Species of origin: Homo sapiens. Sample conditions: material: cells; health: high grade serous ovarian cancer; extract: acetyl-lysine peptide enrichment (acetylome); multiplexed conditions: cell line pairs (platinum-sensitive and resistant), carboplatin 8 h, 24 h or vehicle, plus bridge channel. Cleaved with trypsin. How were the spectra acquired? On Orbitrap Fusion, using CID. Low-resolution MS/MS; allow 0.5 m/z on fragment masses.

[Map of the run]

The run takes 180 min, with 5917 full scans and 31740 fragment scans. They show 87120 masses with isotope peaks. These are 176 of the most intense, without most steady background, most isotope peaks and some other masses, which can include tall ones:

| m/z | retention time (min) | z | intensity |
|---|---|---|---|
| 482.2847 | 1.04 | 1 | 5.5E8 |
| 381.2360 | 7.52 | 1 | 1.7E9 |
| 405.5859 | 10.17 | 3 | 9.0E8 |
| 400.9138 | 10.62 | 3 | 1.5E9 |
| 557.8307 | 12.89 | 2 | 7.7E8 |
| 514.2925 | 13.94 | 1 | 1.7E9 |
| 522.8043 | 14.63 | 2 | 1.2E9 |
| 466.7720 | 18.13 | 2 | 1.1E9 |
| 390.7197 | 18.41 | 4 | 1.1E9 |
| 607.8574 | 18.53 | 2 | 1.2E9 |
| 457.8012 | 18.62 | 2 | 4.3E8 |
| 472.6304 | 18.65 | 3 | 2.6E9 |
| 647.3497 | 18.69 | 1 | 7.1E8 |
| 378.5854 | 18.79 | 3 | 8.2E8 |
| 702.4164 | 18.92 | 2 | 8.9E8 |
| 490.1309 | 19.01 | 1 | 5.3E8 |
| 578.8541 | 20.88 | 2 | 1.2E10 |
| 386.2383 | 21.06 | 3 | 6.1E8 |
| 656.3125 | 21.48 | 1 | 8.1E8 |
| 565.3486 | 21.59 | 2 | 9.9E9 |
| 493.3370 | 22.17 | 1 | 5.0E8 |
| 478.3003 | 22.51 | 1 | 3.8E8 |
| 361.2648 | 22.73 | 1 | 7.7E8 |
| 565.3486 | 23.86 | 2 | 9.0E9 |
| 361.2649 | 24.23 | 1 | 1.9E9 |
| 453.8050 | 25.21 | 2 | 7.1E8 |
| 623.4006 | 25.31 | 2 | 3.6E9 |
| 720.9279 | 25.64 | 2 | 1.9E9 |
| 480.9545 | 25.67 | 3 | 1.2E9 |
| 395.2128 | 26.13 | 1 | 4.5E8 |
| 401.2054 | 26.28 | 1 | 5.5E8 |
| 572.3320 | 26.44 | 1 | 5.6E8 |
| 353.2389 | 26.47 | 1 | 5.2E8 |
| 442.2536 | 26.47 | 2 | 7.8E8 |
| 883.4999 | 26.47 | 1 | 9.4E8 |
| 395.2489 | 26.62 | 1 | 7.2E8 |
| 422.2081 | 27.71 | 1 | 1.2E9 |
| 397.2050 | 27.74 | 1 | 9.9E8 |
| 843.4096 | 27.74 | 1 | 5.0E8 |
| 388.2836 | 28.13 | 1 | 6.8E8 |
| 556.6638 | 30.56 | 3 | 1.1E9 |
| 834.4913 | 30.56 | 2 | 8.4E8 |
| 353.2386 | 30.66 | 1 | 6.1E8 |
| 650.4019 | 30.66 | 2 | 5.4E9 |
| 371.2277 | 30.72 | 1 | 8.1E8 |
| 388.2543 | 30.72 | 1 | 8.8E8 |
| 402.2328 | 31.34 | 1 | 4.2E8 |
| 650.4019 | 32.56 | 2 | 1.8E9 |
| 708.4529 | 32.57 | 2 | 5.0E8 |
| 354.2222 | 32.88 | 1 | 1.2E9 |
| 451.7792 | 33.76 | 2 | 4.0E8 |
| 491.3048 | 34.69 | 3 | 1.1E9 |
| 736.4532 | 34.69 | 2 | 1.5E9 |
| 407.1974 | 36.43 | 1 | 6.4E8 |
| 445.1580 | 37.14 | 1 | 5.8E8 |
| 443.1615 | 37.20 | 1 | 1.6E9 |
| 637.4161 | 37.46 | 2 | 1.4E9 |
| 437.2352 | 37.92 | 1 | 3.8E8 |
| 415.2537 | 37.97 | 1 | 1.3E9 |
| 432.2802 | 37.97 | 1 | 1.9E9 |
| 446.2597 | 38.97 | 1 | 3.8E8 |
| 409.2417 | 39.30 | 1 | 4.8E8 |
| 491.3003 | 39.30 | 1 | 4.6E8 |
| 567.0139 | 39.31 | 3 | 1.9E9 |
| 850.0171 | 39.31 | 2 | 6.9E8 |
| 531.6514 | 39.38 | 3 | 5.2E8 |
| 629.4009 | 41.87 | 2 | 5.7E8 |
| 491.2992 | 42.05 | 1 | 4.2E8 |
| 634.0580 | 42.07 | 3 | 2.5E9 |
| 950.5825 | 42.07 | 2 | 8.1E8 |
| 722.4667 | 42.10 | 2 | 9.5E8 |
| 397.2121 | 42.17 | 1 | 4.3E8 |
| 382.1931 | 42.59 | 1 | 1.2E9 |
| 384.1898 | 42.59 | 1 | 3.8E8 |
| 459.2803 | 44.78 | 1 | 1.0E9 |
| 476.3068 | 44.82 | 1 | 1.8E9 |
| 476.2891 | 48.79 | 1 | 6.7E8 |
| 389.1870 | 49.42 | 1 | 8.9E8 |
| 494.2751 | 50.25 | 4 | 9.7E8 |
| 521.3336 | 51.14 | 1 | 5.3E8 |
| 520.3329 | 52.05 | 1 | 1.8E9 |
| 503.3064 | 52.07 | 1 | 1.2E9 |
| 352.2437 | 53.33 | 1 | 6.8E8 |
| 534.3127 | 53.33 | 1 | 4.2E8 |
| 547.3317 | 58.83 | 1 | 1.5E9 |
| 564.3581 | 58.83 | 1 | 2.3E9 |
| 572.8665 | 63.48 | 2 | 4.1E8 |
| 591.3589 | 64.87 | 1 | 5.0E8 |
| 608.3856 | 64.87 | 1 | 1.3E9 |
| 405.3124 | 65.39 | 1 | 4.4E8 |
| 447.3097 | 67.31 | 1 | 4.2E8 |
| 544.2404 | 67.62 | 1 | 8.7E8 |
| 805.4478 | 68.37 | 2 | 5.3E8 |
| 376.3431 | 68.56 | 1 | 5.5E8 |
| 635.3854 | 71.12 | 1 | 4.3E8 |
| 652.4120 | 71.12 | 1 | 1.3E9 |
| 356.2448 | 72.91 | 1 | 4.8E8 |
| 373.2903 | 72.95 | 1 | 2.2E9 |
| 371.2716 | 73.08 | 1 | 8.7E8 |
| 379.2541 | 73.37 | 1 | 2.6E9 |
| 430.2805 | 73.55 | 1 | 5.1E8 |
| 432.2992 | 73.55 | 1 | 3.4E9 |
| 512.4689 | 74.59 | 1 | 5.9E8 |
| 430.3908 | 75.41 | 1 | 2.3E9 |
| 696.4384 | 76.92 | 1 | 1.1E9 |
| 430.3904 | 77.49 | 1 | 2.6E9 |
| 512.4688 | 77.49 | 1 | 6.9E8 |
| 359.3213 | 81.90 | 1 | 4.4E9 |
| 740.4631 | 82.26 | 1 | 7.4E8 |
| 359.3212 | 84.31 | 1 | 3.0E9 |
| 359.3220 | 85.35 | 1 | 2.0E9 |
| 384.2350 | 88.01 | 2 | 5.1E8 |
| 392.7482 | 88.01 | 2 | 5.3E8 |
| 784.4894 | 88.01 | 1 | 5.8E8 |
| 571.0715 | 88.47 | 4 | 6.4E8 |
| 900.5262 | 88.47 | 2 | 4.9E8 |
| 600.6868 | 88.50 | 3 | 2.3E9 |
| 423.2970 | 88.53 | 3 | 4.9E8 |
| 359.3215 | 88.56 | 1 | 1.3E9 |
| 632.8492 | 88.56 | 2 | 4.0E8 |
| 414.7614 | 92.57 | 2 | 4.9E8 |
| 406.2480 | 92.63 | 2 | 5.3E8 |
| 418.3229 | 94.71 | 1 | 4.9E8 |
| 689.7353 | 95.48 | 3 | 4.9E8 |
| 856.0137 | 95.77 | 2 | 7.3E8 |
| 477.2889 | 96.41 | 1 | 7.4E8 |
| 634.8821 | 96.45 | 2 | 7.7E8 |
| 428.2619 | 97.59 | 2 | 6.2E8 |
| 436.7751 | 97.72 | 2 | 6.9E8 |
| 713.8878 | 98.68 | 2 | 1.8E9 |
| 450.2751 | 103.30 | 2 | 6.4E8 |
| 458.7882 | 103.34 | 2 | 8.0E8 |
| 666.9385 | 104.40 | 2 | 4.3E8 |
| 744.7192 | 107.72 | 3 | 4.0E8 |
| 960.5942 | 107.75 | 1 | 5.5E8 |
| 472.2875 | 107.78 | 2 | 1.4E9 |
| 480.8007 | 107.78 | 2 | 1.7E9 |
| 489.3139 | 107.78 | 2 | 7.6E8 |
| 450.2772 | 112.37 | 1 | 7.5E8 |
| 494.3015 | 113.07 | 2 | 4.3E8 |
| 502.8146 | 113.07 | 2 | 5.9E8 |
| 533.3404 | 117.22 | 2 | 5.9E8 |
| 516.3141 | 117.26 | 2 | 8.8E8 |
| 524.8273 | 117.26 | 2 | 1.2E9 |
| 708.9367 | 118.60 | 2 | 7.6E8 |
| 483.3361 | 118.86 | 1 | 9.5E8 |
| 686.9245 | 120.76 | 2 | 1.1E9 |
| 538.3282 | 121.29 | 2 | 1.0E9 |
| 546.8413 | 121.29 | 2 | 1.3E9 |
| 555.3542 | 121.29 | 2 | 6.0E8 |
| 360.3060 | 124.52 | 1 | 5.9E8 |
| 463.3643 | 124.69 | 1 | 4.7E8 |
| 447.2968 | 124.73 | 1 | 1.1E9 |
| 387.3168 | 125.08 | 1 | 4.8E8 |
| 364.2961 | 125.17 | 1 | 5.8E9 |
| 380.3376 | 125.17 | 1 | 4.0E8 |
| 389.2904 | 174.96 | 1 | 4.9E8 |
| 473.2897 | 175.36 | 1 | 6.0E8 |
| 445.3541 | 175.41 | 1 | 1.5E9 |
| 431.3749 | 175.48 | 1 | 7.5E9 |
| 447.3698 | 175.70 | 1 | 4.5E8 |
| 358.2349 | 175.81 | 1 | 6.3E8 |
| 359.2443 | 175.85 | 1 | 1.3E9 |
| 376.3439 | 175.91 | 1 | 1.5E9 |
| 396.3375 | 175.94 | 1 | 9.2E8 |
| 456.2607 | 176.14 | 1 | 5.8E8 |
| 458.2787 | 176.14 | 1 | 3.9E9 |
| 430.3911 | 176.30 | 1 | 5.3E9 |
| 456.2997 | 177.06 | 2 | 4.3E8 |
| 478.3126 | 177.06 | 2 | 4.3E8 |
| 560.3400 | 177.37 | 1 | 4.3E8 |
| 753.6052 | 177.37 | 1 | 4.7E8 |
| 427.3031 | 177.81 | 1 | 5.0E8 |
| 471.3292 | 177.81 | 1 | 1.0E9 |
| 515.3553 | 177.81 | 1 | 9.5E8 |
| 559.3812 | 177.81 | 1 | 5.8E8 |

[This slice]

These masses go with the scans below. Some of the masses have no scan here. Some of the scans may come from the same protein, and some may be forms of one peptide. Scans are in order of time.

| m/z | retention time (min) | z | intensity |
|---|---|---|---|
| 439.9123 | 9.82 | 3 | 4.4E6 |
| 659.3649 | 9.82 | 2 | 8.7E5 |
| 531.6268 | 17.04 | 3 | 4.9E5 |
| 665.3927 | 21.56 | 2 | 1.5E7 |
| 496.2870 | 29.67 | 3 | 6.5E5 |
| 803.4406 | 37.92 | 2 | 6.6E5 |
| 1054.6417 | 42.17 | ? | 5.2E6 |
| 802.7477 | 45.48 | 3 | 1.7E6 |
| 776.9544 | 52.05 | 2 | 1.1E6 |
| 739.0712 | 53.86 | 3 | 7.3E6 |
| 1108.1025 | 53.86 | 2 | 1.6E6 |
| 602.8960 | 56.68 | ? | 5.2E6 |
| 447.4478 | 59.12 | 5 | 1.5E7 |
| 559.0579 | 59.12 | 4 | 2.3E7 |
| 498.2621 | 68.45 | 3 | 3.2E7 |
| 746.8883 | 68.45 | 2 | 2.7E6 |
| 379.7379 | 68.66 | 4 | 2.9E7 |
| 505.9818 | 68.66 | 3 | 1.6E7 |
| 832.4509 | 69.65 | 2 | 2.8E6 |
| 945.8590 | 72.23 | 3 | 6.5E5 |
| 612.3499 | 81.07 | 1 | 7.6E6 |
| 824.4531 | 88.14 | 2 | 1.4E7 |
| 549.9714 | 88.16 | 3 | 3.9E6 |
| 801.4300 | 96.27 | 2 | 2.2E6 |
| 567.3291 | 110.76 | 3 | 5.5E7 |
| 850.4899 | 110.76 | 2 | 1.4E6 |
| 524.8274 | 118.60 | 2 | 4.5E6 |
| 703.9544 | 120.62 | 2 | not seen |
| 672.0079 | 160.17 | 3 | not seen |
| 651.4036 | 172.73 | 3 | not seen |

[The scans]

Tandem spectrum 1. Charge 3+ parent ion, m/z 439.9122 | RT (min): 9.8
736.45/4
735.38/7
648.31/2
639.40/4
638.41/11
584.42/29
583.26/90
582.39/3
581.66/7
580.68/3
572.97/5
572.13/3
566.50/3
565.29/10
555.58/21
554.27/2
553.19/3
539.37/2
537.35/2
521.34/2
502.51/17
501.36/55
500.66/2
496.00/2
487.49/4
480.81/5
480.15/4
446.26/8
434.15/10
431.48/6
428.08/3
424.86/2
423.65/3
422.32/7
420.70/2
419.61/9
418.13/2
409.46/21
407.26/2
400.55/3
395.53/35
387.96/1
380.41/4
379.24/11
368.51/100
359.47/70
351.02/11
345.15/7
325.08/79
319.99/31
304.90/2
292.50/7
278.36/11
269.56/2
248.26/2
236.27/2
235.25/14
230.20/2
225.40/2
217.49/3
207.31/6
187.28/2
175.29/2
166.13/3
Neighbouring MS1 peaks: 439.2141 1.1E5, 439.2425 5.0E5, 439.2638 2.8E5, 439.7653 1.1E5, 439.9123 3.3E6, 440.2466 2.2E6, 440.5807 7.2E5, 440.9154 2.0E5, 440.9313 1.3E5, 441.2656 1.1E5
Assigned peaks: 345.15 is y2, 501.36 is y4, 638.41 is y5, 319.99 is y5++, 735.38 is y6, 368.51 is y6++, 446.26 is b2, 583.26 is b3, 409.46 is b5++, 487.49 is b7++, 565.29 is b3-H2O, 359.47 is b1 or y6-H2O++, 434.15 is precursor-H2O+++, 502.51 is y4 iso1, 584.42 is b3 iso1, 639.40 is y5 iso1, 736.45 is y6 iso1
Proposed sequence: [TMT6plex]-ESHPHGVK[Acetyl]R
Estimated probability: 99%
Other contenders: none close
From: Small acidic protein (SMAP, O00193)

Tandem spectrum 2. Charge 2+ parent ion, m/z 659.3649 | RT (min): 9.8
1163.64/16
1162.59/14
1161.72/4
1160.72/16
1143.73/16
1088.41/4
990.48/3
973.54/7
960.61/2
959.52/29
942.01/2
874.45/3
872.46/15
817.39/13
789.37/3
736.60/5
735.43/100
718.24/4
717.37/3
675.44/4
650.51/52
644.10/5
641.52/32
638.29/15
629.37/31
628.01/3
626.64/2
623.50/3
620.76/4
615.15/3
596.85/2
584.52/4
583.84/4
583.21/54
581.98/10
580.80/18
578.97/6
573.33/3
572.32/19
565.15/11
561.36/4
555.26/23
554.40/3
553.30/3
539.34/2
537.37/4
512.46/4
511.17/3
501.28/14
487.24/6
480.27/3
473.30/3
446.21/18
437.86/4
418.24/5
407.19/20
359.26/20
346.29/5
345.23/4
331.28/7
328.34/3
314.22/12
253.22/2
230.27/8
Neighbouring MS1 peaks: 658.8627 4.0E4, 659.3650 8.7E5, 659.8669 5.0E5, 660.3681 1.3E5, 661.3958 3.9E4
Same neutral mass as scan 1, at another charge and at about the same time. Recurring here: that scan's b2, b3, y2, y4, y5 and y6.
Assigned peaks: 345.23 is y2, 501.28 is y4, 638.29 is y5, 735.43 is y6, 872.46 is y7, 959.52 is y8, 480.27 is y8++, 359.26 is b1, 446.21 is b2, 583.21 is b3, 817.39 is b5, 874.45 is b6, 973.54 is b7, 1143.73 is b8, 572.32 is b8++, 717.37 is y6-H2O, 565.15 is b3-H2O, 331.28 is a1, 418.24 is a2, 555.26 is a3, 789.37 is a5, 650.51 is precursor-H2O++, 736.60 is y6 iso1, 960.61 is y8 iso1
Proposed sequence: [TMT6plex]-ESHPHGVK[Acetyl]R
Estimated probability: 99%
Other contenders: none close
From: Small acidic protein (SMAP, O00193)

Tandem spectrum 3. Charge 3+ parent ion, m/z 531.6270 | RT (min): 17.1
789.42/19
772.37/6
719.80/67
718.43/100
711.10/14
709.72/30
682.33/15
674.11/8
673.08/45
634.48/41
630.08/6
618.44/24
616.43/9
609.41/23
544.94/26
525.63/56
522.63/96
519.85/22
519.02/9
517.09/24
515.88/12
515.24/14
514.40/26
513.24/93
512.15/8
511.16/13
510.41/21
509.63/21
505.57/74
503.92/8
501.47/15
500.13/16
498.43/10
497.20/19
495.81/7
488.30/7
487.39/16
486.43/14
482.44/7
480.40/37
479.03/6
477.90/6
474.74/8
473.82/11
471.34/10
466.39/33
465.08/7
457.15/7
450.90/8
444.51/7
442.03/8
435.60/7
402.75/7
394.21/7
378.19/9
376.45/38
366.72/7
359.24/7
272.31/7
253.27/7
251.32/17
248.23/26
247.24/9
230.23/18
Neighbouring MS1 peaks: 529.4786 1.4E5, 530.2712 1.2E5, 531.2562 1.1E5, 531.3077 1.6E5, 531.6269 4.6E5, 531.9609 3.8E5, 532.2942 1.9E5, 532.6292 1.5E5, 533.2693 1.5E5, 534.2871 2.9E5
Assigned peaks: 376.45 is y1, 505.57 is y2, 253.27 is y2++, 634.48 is y3, 501.47 is b2, 251.32 is b2++, 366.72 is b5++, 789.42 is b6, 480.40 is b7++, 544.94 is b8++, 609.41 is b9++, 487.39 is y2-H2O, 616.43 is y3-H2O, 488.30 is y2-H2O iso1
Proposed sequence: [TMT6plex]-RDSSGGK[Acetyl]EEK[TMT6plex]
Estimated probability: 99%
Other contenders: none close
From: THO complex subunit 2 (THOC2, Q8NI27)

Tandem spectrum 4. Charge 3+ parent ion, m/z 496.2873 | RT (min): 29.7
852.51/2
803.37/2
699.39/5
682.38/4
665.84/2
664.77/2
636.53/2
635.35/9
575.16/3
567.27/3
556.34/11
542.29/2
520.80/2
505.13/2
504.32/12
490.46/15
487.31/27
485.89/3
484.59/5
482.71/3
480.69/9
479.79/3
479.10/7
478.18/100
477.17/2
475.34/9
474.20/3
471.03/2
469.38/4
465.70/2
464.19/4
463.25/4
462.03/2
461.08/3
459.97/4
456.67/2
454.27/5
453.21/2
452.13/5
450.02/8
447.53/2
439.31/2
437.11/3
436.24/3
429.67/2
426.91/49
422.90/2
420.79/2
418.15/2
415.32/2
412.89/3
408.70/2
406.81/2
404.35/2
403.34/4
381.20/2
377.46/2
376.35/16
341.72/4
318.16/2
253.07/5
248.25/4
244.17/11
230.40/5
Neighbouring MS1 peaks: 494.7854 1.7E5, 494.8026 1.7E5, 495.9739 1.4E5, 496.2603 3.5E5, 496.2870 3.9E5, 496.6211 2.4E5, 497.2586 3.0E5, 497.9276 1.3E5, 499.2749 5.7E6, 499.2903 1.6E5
Assigned peaks: 376.35 is y1, 504.32 is y2, 635.35 is y3, 403.34 is y4++, 454.27 is b2, 567.27 is b3, 682.38 is b4, 341.72 is b4++, 852.51 is b5, 426.91 is b5++, 556.34 is b7++, 487.31 is y2-NH3, 436.24 is b2-H2O, 490.46 is precursor-H2O+++, 377.46 is y1 iso1, 505.13 is y2 iso1, 636.53 is y3 iso1
Proposed sequence: [TMT6plex]-SHLDK[Acetyl]MQK[TMT6plex]
Estimated probability: 99%
Other contenders: none close
From: Schlafen family member 5 (SLFN5, Q08AF3)

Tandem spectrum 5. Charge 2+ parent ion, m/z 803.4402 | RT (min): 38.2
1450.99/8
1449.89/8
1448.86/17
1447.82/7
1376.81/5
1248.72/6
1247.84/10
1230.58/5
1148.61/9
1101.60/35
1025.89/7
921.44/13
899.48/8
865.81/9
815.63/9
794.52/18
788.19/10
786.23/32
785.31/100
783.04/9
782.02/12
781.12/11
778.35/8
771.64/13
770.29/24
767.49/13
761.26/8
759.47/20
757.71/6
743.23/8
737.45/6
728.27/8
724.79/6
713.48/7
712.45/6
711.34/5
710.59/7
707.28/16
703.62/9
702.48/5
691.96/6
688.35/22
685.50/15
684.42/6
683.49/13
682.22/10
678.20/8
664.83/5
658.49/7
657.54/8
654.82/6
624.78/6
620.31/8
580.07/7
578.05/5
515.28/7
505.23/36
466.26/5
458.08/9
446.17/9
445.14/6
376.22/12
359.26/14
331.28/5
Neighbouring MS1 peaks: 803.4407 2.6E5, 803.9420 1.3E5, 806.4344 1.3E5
Assigned peaks: 376.22 is y1, 505.23 is y2, 620.31 is y3, 707.28 is y4, 921.44 is y6, 1148.61 is y8, 1247.84 is y9, 359.26 is b1, 458.08 is b2, 515.28 is b3, 685.50 is b4, 899.48 is b6, 1101.60 is b8, 331.28 is a1, 657.54 is a4, 794.52 is precursor-H2O++, 1248.72 is y9 iso1
Proposed sequence: [TMT6plex]-EVGK[Acetyl]DVSDEK[TMT6plex]
Estimated probability: 99%
Other contenders: none close
From: Citrate synthase, mitochondrial (CS, O75390)

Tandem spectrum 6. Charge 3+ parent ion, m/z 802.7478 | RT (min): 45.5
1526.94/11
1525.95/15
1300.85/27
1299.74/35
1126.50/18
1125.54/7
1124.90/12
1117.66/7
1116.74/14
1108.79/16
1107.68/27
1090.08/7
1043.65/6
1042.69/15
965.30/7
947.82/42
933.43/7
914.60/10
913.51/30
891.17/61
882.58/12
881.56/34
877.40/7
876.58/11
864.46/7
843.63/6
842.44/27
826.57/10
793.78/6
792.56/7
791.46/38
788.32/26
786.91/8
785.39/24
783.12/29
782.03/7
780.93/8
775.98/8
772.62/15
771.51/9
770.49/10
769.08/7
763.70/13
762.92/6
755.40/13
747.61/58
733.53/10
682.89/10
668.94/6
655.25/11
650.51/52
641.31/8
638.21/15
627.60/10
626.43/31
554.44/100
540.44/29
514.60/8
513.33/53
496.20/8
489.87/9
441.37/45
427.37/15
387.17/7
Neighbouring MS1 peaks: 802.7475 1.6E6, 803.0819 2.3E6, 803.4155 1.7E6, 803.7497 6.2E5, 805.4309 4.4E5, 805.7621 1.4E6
Assigned peaks: 513.33 is y4, 626.43 is y5, 755.40 is y6, 842.44 is y7, 913.51 is y8, 1042.69 is y9, 1299.74 is y11, 650.51 is y11++, 763.70 is y13++, 876.58 is y15++, 881.56 is b6, 441.37 is b6++, 489.87 is b7++, 1107.68 is b8, 554.44 is b8++, 682.89 is b10++, 747.61 is b11++, 783.12 is b12++, 826.57 is b13++, 891.17 is b14++, 947.82 is b15++, 1116.74 is b18++, 864.46 is b6-NH3, 627.60 is y5 iso1, 843.63 is y7 iso1, 882.58 is b6 iso1, 914.60 is y8 iso1, 1043.65 is y9 iso1, 1108.79 is b8 iso1, 1300.85 is y11 iso1
Proposed sequence: [TMT6plex]-RTPAPEPEPC[Carbamidomethyl]EASELPAK[Acetyl]R
Estimated probability: 99%
Other contenders: none close
From: Cip1-interacting zinc finger protein (CIZ1, Q9ULV3)

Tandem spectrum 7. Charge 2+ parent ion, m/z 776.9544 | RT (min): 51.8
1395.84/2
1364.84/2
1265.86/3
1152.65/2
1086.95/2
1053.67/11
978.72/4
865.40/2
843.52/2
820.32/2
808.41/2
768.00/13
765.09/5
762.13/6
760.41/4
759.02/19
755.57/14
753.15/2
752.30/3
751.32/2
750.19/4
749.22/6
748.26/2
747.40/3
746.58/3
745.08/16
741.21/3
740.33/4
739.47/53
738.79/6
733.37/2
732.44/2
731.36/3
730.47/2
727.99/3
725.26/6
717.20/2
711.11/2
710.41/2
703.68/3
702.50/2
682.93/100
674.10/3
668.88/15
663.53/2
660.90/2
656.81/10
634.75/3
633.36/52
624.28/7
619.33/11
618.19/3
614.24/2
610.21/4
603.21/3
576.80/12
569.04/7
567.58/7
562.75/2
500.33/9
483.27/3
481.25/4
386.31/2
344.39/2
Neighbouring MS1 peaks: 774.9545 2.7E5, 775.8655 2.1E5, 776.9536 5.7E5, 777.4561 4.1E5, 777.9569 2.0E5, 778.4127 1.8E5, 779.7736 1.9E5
Assigned peaks: 1053.67 is y11, 386.31 is b1, 500.33 is b2, 808.41 is b6, 978.72 is b7, 1152.65 is b9, 576.80 is b9++, 1265.86 is b10, 633.36 is b10++, 1364.84 is b11, 682.93 is b11++, 739.47 is b12++, 483.27 is b2-NH3, 733.37 is b5-H2O, 768.00 is precursor-H2O++
Proposed sequence: [TMT6plex]-RNPPGGK[Acetyl]SSLVLG
Estimated probability: 99%
Other contenders: none close
From: Jupiter microtubule associated homolog 1 (JPT1, Q9UK76)

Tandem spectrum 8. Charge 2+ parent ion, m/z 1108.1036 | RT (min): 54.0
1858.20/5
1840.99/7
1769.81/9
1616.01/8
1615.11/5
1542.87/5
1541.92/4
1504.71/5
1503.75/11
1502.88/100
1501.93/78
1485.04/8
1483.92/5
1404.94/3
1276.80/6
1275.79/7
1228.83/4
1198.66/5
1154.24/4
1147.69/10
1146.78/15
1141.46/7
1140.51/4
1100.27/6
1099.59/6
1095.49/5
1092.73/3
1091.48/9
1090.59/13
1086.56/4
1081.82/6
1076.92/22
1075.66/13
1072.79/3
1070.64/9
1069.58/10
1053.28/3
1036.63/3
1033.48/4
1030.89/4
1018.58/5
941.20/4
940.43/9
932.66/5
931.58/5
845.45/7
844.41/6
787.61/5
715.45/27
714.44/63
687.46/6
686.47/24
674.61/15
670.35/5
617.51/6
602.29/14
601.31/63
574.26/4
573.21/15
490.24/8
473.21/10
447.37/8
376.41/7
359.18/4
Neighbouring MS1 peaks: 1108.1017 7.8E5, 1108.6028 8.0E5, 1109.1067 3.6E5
Assigned peaks: 376.41 is y1, 447.37 is y2, 617.51 is y3, 674.61 is y4, 787.61 is y5, 844.41 is y6, 931.58 is y7, 1018.58 is y8, 1075.66 is y9, 1146.78 is y10, 1275.79 is y11, 1404.94 is y12, 1501.93 is y13, 1615.11 is y14, 359.18 is b1, 473.21 is b2, 601.31 is b3, 714.44 is b4, 940.43 is b6, 1069.58 is b7, 1140.51 is b8, 1541.92 is b13, 1483.92 is y13-H2O, 573.21 is a3, 686.47 is a4, 602.29 is b3 iso1, 715.45 is b4 iso1, 1070.64 is b7 iso1, 1147.69 is y10 iso1, 1276.80 is y11 iso1
Proposed sequence: [TMT6plex]-ENQIPEEAGSSGLGK[Acetyl]AK[TMT6plex]
Estimated probability: 99%
Other contenders: none close
From: PCNA-associated factor (PCLAF, Q15004)

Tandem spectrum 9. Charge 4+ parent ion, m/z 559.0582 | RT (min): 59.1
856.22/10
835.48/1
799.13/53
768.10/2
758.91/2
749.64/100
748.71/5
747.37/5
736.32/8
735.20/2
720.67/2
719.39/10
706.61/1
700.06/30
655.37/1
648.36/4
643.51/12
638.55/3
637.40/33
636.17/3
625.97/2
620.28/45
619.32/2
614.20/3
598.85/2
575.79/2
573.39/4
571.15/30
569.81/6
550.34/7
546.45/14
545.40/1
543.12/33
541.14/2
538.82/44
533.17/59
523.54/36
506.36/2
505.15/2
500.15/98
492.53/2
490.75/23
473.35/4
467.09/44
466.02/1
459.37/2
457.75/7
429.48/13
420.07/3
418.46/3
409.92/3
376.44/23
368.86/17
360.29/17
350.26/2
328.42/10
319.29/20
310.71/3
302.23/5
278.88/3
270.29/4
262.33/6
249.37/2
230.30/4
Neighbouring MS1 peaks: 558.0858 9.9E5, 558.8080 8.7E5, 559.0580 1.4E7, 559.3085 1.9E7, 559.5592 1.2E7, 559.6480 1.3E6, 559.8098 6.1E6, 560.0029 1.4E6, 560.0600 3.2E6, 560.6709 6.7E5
Assigned peaks: 376.44 is y1, 523.54 is y2, 637.40 is y3, 319.29 is y3++, 368.86 is y4++, 643.51 is b7++, 429.48 is b7+++, 700.06 is b8++, 467.09 is b8+++, 749.64 is b9++, 500.15 is b9+++, 799.13 is b10++, 533.17 is b10+++, 856.22 is b11++, 571.15 is b11+++, 620.28 is b12+++, 719.39 is y4-NH3, 638.55 is y3 iso1
Proposed sequence: [TMT6plex]-YREWHHFLVVNM[Oxidation]K[TMT6plex]
Estimated probability: 99%
Other contenders: none close
From: Phosphatidylethanolamine-binding protein 1 (PEBP1, P30086)

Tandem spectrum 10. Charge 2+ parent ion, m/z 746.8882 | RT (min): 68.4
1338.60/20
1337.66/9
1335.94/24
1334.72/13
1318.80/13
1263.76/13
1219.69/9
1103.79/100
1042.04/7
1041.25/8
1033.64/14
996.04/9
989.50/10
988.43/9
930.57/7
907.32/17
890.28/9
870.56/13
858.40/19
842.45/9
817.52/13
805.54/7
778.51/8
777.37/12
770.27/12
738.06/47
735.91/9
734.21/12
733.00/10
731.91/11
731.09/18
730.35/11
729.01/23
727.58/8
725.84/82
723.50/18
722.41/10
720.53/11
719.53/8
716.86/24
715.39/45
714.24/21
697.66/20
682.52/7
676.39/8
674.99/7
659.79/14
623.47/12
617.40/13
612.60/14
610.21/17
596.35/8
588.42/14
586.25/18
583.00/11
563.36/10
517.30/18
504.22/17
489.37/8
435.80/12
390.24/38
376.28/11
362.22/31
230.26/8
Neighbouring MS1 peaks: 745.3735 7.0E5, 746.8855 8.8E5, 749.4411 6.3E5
Assigned peaks: 623.47 is y4, 770.27 is y5, 907.32 is y6, 1103.79 is y8, 390.24 is b1, 586.25 is b3, 723.50 is b4, 870.56 is b5, 1033.64 is b6, 1219.69 is b7, 1318.80 is b8, 989.50 is y7-NH3, 362.22 is a1, 738.06 is precursor-H2O++
Proposed sequence: [TMT6plex]-C[Carbamidomethyl]PVHFYWVR
Estimated probability: 99%
Other contenders: none close
From: Large ribosomal subunit protein mL65 (MRPS30, Q9NP92)

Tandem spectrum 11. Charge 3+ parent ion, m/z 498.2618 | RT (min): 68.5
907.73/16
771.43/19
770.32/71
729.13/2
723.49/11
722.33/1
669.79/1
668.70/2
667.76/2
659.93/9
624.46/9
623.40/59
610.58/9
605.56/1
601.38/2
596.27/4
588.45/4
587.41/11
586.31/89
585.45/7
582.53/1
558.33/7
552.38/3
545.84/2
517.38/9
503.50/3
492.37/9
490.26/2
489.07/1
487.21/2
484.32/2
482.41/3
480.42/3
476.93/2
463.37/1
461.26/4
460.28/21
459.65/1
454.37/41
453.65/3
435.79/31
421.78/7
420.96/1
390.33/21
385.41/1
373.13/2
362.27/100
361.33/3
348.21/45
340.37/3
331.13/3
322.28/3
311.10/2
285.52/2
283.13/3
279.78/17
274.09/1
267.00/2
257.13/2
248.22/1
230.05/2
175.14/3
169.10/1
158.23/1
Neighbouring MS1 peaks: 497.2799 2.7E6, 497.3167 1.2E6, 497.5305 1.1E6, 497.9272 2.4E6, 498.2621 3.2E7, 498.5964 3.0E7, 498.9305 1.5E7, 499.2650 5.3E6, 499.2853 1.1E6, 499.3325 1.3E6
The same neutral mass as scan 10, in a different charge state and at about the same time. Shared peaks include that scan's b1, b3, b4, y4, y5 and y6.
Assigned peaks: 175.14 is y1, 460.28 is y3, 623.40 is y4, 770.32 is y5, 907.73 is y6, 454.37 is y6++, 552.38 is y8++, 390.33 is b1, 487.21 is b2, 586.31 is b3, 723.49 is b4, 435.79 is b5++, 517.38 is b6++, 610.58 is b7++, 659.93 is b8++, 558.33 is a3, 362.27 is a1 or b4++, 492.37 is precursor-H2O+++, 461.26 is y3 iso1, 587.41 is b3 iso1, 624.46 is y4 iso1, 771.43 is y5 iso1
Proposed sequence: [TMT6plex]-C[Carbamidomethyl]PVHFYWVR
Estimated probability: 99%
Other contenders: none close
From: Large ribosomal subunit protein mL65 (MRPS30, Q9NP92)

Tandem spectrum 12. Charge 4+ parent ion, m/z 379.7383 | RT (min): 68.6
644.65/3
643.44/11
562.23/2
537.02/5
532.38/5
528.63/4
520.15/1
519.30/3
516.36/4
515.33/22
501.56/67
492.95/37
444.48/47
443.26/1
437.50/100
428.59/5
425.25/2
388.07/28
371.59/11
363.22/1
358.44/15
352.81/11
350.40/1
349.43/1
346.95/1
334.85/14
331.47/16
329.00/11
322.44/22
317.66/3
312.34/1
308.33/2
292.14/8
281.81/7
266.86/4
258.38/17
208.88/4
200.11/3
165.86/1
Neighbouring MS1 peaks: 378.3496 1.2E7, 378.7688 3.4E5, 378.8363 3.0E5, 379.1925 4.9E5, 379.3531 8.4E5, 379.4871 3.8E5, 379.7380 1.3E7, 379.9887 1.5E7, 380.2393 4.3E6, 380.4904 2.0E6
Assigned peaks: 562.23 is y4, 281.81 is y4++, 388.07 is y6++, 437.50 is y7++, 292.14 is y7+++, 501.56 is y8++, 334.85 is y8+++, 537.02 is y9++, 358.44 is y9+++, 444.48 is b2, 515.33 is b3, 258.38 is b3++, 643.44 is b4, 322.44 is b4++ or y5-H2O++, 331.47 is y5++ or b1, 516.36 is b3 iso1
Proposed sequence: [TMT6plex]-TIAQVLVHLHR
Estimated probability: 99%
Other contenders: none close
From: Gamma-soluble NSF attachment protein (NAPG, Q99747)

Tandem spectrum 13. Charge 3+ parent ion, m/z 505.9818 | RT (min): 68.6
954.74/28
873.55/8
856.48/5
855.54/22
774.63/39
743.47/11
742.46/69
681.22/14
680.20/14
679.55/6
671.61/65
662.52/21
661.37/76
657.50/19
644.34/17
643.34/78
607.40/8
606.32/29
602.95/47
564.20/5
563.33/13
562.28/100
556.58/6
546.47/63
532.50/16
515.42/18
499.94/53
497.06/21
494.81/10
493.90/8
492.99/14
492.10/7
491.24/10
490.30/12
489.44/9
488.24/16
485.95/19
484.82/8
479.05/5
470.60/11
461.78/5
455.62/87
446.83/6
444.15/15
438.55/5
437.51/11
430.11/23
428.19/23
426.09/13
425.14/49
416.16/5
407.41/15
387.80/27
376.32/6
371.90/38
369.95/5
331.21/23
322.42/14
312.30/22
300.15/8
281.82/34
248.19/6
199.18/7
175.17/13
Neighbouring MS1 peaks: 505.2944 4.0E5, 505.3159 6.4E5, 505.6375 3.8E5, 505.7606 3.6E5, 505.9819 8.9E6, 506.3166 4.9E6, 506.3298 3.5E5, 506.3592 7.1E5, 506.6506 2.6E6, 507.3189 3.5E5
Same neutral mass as scan 12, in a different charge state and at about the same time. Recurring here: that scan's b2, b3, b4, y4, y4++, y6++ and y7++.
Assigned peaks: 175.17 is y1, 312.30 is y2, 425.14 is y3, 562.28 is y4, 281.82 is y4++, 661.37 is y5, 774.63 is y6, 387.80 is y6++, 873.55 is y7, 437.51 is y7++, 444.15 is b2, 515.42 is b3, 643.34 is b4, 742.46 is b5, 371.90 is b5++, 855.54 is b6, 428.19 is b6++, 954.74 is b7, 546.47 is b8++, 602.95 is b9++, 671.61 is b10++, 331.21 is b1 or y5++, 499.94 is precursor-H2O+++, 426.09 is y3 iso1, 563.33 is y4 iso1, 644.34 is b4 iso1, 662.52 is y5 iso1, 743.47 is b5 iso1
Proposed sequence: [TMT6plex]-TIAQVLVHLHR
Estimated probability: 99%
Other contenders: none close
From: Gamma-soluble NSF attachment protein (NAPG, Q99747)

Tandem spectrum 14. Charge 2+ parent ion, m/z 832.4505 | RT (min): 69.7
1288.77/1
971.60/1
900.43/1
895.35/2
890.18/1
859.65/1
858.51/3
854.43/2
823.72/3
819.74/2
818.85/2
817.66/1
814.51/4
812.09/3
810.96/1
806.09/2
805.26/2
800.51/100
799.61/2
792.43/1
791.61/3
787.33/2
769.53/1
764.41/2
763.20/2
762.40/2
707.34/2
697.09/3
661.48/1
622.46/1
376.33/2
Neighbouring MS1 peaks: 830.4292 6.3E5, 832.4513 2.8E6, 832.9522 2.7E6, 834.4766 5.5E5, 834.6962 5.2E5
Assigned peaks: 376.33 is y1, 622.46 is y3, 823.72 is precursor-H2O++
Proposed sequence: [TMT6plex]-SNYK[Acetyl]MM[Oxidation]FVK[TMT6plex]
Estimated probability: 90%
Other contenders: none close
From: Small acidic protein (SMAP, O00193)

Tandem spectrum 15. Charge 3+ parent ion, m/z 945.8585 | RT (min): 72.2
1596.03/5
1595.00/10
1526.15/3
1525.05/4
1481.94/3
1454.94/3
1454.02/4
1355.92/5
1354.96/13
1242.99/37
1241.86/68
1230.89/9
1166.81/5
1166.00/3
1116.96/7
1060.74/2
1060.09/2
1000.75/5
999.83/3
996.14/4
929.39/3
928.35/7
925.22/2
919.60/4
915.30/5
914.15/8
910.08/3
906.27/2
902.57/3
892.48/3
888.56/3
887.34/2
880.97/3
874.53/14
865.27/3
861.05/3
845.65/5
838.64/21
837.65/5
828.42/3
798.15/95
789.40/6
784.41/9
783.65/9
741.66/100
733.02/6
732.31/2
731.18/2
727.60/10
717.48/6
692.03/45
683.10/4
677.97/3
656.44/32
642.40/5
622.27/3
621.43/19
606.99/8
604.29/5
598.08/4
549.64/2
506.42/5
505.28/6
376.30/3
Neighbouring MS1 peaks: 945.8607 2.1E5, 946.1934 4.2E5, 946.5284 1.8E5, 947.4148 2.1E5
Assigned peaks: 376.30 is y1, 505.28 is y2, 717.48 is y4, 845.65 is y5, 1241.86 is y8, 621.43 is y8++, 1354.96 is y9, 677.97 is y9++, 1454.02 is y10, 727.60 is y10++, 1525.05 is y11, 874.53 is b6, 606.99 is b9++, 656.44 is b10++, 692.03 is b11++, 1481.94 is b12, 741.66 is b12++, 1595.00 is b13, 798.15 is b13++, 996.14 is b16++, 1060.09 is b17++, 1116.96 is b18++, 1230.89 is b20++, 642.40 is b4-NH3, 1242.99 is y8 iso1, 1355.92 is y9 iso1, 1454.94 is y10 iso1, 1526.15 is y11 iso1, 1596.03 is b13 iso1
Proposed sequence: [TMT6plex]-AETQNTHSNVAVIPEK[Acetyl]QLVEK[TMT6plex]
Estimated probability: 99%
Other contenders: none close
From: Zinc finger protein 292 (ZNF292, O60281)

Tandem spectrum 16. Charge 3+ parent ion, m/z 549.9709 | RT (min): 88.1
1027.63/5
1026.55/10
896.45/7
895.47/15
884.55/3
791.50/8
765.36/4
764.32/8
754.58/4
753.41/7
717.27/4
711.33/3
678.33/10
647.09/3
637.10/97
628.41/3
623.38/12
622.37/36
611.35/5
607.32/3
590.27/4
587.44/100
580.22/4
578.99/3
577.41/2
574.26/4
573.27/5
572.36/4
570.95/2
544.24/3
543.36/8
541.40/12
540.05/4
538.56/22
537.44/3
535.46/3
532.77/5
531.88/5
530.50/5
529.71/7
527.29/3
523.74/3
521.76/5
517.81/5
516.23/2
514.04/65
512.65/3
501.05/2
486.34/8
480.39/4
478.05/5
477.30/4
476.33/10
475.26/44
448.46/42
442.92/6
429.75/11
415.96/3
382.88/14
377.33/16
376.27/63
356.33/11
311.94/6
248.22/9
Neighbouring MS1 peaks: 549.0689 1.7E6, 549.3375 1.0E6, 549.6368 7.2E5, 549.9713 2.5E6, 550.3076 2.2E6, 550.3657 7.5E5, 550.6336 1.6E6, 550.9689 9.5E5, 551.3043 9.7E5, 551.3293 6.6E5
Assigned peaks: 376.27 is y1, 475.26 is y2, 622.37 is y3, 753.41 is y4, 884.55 is y5, 442.92 is y5++, 764.32 is b4, 382.88 is b4++, 895.47 is b5, 448.46 is b5++, 1026.55 is b6, 514.04 is b6++, 587.44 is b7++, 637.10 is b8++, 476.33 is y2 iso1, 623.38 is y3 iso1, 754.58 is y4 iso1, 765.36 is b4 iso1, 896.45 is b5 iso1, 1027.63 is b6 iso1
Proposed sequence: [TMT6plex]-SNYK[Acetyl]MMFVK[TMT6plex]
Estimated probability: 98%
Other contenders: none close
From: Small acidic protein (SMAP, O00193)

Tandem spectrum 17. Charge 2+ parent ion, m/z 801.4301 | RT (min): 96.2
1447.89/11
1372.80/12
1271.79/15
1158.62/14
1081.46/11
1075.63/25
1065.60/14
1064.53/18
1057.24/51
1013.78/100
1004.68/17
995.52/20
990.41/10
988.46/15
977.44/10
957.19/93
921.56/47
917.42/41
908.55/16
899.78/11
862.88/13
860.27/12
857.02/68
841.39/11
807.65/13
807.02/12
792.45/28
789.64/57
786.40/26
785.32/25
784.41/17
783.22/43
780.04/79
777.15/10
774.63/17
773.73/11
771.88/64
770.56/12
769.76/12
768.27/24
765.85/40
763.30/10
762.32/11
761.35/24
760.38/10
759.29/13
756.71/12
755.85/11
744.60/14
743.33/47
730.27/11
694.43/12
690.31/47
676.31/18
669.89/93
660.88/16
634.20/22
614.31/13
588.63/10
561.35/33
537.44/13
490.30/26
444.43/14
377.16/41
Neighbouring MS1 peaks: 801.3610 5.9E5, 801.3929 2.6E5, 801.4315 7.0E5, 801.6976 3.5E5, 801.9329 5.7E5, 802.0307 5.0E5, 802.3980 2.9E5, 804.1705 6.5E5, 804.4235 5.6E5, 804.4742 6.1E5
Assigned peaks: 614.31 is y6, 761.35 is y7, 908.55 is y8, 995.52 is y9, 1158.62 is y10, 1271.79 is y11, 444.43 is b2, 694.43 is b4, 841.39 is b5, 988.46 is b6, 1075.63 is b7, 977.44 is y9-H2O, 676.31 is b4-H2O, 792.45 is precursor-H2O++, 762.32 is y7 iso1
Proposed sequence: [TMT6plex]-TLYSFFSPSPAR
Estimated probability: 99%
Other contenders: none close
From: Uracil-DNA glycosylase (UNG, P13051)

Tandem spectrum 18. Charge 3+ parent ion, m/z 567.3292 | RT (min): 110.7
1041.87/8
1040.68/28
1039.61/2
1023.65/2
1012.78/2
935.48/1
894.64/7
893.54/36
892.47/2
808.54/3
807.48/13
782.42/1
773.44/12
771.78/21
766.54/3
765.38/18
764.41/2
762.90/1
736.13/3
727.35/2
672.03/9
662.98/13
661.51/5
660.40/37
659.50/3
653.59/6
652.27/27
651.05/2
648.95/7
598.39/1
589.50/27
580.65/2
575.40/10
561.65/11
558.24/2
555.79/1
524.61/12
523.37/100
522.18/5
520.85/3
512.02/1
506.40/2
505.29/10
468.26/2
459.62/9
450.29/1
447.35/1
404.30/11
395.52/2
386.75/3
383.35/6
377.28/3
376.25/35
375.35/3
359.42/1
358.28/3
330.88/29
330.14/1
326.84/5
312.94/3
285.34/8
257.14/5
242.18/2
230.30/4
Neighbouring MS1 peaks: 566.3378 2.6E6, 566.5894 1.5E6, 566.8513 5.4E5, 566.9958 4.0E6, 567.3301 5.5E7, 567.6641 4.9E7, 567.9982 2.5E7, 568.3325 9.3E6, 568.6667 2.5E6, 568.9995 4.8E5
Assigned peaks: 376.25 is y1, 523.37 is y2, 660.40 is y3, 330.88 is y3++, 807.48 is y4, 404.30 is y4++, 935.48 is y5, 672.03 is y8++, 505.29 is b2, 652.27 is b3, 765.38 is b4, 383.35 is b4++, 893.54 is b5, 1040.68 is b6, 520.85 is b6++, 589.50 is b7++, 662.98 is b8++, 561.65 is precursor-H2O+++, 377.28 is y1 iso1, 506.40 is b2 iso1, 661.51 is y3 iso1, 766.54 is b4 iso1, 808.54 is y4 iso1, 894.64 is b5 iso1, 1041.87 is b6 iso1
Proposed sequence: [TMT6plex]-QFFLQFHFK[TMT6plex]
Estimated probability: 99%
Other contenders: none close
From: Splicing factor 3A subunit 2 (SF3A2, Q15428)

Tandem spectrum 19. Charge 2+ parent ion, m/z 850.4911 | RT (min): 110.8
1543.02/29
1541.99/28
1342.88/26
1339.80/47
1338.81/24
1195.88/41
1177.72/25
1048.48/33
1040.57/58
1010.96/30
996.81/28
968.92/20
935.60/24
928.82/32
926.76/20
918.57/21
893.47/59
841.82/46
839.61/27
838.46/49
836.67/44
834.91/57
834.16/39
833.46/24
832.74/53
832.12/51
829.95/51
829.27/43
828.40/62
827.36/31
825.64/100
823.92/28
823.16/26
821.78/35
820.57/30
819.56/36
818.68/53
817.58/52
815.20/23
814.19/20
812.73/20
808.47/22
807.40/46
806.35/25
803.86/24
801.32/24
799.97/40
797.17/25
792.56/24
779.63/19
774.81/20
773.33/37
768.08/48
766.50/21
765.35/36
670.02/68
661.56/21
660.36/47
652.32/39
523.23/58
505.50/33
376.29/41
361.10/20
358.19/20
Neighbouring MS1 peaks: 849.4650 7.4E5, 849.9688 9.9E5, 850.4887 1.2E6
The same neutral mass as scan 18, at another charge and at about the same time. The peaks in common include scan 18's b4, b5, b6, y1, y2, y3, y4 and y5.
Assigned peaks: 376.29 is y1, 523.23 is y2, 660.36 is y3, 807.40 is y4, 935.60 is y5, 1048.48 is y6, 1342.88 is y8, 358.19 is b1, 652.32 is b3, 765.35 is b4, 893.47 is b5, 1040.57 is b6, 841.82 is precursor-H2O++, 766.50 is b4 iso1, 808.47 is y4 iso1
Proposed sequence: [TMT6plex]-QFFLQFHFK[TMT6plex]
Estimated probability: 99%
Other contenders: none close
From: Splicing factor 3A subunit 2 (SF3A2, Q15428)

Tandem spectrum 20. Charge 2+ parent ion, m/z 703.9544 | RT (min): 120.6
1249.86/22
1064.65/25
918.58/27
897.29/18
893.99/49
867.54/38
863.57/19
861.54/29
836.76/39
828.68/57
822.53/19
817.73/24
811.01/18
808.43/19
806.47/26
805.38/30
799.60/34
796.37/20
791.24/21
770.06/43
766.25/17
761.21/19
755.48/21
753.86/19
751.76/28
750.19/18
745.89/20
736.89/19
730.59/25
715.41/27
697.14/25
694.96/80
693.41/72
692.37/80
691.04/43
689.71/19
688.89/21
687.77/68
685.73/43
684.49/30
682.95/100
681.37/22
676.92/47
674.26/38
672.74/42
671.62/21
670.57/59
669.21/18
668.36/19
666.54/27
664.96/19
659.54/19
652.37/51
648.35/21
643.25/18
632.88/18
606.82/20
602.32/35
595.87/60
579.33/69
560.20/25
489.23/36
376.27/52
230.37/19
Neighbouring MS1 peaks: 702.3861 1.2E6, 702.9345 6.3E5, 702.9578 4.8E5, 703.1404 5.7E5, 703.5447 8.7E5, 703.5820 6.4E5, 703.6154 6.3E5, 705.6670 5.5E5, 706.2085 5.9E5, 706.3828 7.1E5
Assigned peaks: 376.27 is y1, 489.23 is y2, 602.32 is y3, 715.41 is y4, 828.68 is y5, 579.33 is b3, 692.37 is b4, 805.38 is b5, 918.58 is b6, 694.96 is precursor-H2O++
Proposed sequence: [TMT6plex]-SFDLLILK[TMT6plex]
Estimated probability: 98%
Other contenders: none close
From: THO complex subunit 2 (THOC2, Q8NI27)

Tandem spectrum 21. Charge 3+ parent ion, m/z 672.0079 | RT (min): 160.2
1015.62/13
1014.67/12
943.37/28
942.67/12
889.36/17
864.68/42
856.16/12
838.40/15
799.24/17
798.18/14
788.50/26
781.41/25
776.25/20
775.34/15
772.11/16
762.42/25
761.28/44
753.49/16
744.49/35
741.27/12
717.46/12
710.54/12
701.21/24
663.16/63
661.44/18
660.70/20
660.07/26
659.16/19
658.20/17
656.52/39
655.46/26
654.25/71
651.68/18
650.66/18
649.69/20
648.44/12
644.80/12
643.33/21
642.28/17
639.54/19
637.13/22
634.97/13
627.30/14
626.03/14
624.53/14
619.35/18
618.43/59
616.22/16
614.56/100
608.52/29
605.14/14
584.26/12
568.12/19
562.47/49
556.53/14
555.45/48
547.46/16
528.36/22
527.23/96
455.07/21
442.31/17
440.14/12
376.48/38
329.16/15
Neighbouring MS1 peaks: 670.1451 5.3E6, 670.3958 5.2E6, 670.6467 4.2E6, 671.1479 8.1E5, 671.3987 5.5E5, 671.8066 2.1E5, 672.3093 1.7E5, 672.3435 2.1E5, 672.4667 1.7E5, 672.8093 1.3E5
Assigned peaks: 527.23 is y5, 761.28 is y7, 772.11 is y13++, 864.68 is y15++, 642.28 is b5, 744.49 is b12++, 838.40 is b7-H2O, 618.43 is b10-H2O++, 455.07 is y8++ or b4-NH3, 614.56 is y16+++ or y6, 627.30 is b10++ or y11-H2O++, 528.36 is y5 iso1, 762.42 is y7 iso1
Proposed sequence: [Acetyl]-MIGQK[Acetyl]TLYSFFSPSPAR
Estimated probability: 98%
Other contenders: none close
From: Uracil-DNA glycosylase (UNG, P13051)

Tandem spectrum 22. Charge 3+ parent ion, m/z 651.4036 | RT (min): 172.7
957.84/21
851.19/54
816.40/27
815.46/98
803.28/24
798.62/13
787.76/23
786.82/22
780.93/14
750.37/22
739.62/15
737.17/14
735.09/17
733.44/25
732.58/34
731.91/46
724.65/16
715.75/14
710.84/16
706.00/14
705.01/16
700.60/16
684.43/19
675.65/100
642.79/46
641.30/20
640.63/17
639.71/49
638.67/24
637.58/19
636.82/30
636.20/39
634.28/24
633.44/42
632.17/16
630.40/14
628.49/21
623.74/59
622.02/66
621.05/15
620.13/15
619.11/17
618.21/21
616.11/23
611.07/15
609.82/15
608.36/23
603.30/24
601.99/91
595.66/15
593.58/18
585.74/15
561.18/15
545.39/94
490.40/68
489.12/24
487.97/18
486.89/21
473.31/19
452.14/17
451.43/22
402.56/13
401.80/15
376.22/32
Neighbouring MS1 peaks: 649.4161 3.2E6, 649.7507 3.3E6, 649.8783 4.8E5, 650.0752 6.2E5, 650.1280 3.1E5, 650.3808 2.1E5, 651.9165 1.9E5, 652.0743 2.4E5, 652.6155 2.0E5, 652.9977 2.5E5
Assigned peaks: 376.22 is y1, 490.40 is y2, 603.30 is y3, 750.37 is y4, 638.67 is y9++, 601.99 is b9++, 675.65 is b10++, 731.91 is b11++, 489.12 is y6++ or b7++, 545.39 is y7++ or b8++
Proposed sequence: [TMT6plex]-VFSNVSIILFLNK[TMT6plex]
Estimated probability: 90%
Other contenders: none close
From: Guanine nucleotide-binding protein subunit alpha-13 (GNA13, Q14344)

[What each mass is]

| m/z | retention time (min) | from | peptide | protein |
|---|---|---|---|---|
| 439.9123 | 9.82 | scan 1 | [TMT6plex]-ESHPHGVK[Acetyl]R | SMAP |
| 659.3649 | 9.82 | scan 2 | [TMT6plex]-ESHPHGVK[Acetyl]R | SMAP |
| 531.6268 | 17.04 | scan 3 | [TMT6plex]-RDSSGGK[Acetyl]EEK[TMT6plex] | THOC2 |
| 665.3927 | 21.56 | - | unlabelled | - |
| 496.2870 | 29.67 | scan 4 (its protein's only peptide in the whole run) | [TMT6plex]-SHLDK[Acetyl]MQK[TMT6plex] | SLFN5 (rests on one peptide) |
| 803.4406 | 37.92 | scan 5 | [TMT6plex]-EVGK[Acetyl]DVSDEK[TMT6plex] | CS |
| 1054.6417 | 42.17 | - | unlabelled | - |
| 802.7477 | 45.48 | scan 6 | [TMT6plex]-RTPAPEPEPC[Carbamidomethyl]EASELPAK[Acetyl]R | CIZ1 |
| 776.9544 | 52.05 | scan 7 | [TMT6plex]-RNPPGGK[Acetyl]SSLVLG | JPT1 |
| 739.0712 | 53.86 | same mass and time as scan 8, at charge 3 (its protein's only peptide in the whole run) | [TMT6plex]-ENQIPEEAGSSGLGK[Acetyl]AK[TMT6plex] | PCLAF (rests on one peptide) |
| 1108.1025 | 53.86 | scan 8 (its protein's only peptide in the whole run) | [TMT6plex]-ENQIPEEAGSSGLGK[Acetyl]AK[TMT6plex] | PCLAF (rests on one peptide) |
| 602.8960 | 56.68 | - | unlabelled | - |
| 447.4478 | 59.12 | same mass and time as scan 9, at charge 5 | [TMT6plex]-YREWHHFLVVNM[Oxidation]K[TMT6plex] | PEBP1 |
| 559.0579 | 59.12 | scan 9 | [TMT6plex]-YREWHHFLVVNM[Oxidation]K[TMT6plex] | PEBP1 |
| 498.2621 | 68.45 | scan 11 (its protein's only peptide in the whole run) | [TMT6plex]-C[Carbamidomethyl]PVHFYWVR | MRPS30 (rests on one peptide) |
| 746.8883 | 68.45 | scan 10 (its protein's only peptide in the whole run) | [TMT6plex]-C[Carbamidomethyl]PVHFYWVR | MRPS30 (rests on one peptide) |
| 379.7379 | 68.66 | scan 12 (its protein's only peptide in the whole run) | [TMT6plex]-TIAQVLVHLHR | NAPG (rests on one peptide) |
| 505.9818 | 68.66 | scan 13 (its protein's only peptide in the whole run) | [TMT6plex]-TIAQVLVHLHR | NAPG (rests on one peptide) |
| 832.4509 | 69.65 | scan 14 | [TMT6plex]-SNYK[Acetyl]MM[Oxidation]FVK[TMT6plex] | SMAP |
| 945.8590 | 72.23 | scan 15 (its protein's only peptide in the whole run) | [TMT6plex]-AETQNTHSNVAVIPEK[Acetyl]QLVEK[TMT6plex] | ZNF292 (rests on one peptide) |
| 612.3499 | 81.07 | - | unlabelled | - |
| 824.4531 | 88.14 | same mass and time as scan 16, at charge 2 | [TMT6plex]-SNYK[Acetyl]MMFVK[TMT6plex] | SMAP |
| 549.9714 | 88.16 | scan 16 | [TMT6plex]-SNYK[Acetyl]MMFVK[TMT6plex] | SMAP |
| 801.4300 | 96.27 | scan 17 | [TMT6plex]-TLYSFFSPSPAR | UNG |
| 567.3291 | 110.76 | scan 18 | [TMT6plex]-QFFLQFHFK[TMT6plex] | SF3A2 |
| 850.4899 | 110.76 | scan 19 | [TMT6plex]-QFFLQFHFK[TMT6plex] | SF3A2 |
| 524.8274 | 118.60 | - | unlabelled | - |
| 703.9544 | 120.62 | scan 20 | [TMT6plex]-SFDLLILK[TMT6plex] | THOC2 |
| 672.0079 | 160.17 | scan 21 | [Acetyl]-MIGQK[Acetyl]TLYSFFSPSPAR | UNG |
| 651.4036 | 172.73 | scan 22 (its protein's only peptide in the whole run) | [TMT6plex]-VFSNVSIILFLNK[TMT6plex] | GNA13 (rests on one peptide) |

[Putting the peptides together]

- Scans 1, 2, 14 and 16: 2 peptides of Small acidic protein (SMAP, O00193). These scans cover residues 6-14 and 171-179 of its 183 residues.
- Scans 3 and 20: 2 peptides of THO complex subunit 2 (THOC2, Q8NI27). These scans cover residues 673-680 and 1574-1583 of its 1593 residues.
- Scans 17 and 21: 2 peptides of Uracil-DNA glycosylase (UNG, P13051). These scans cover residues 1-17 of its 313 residues.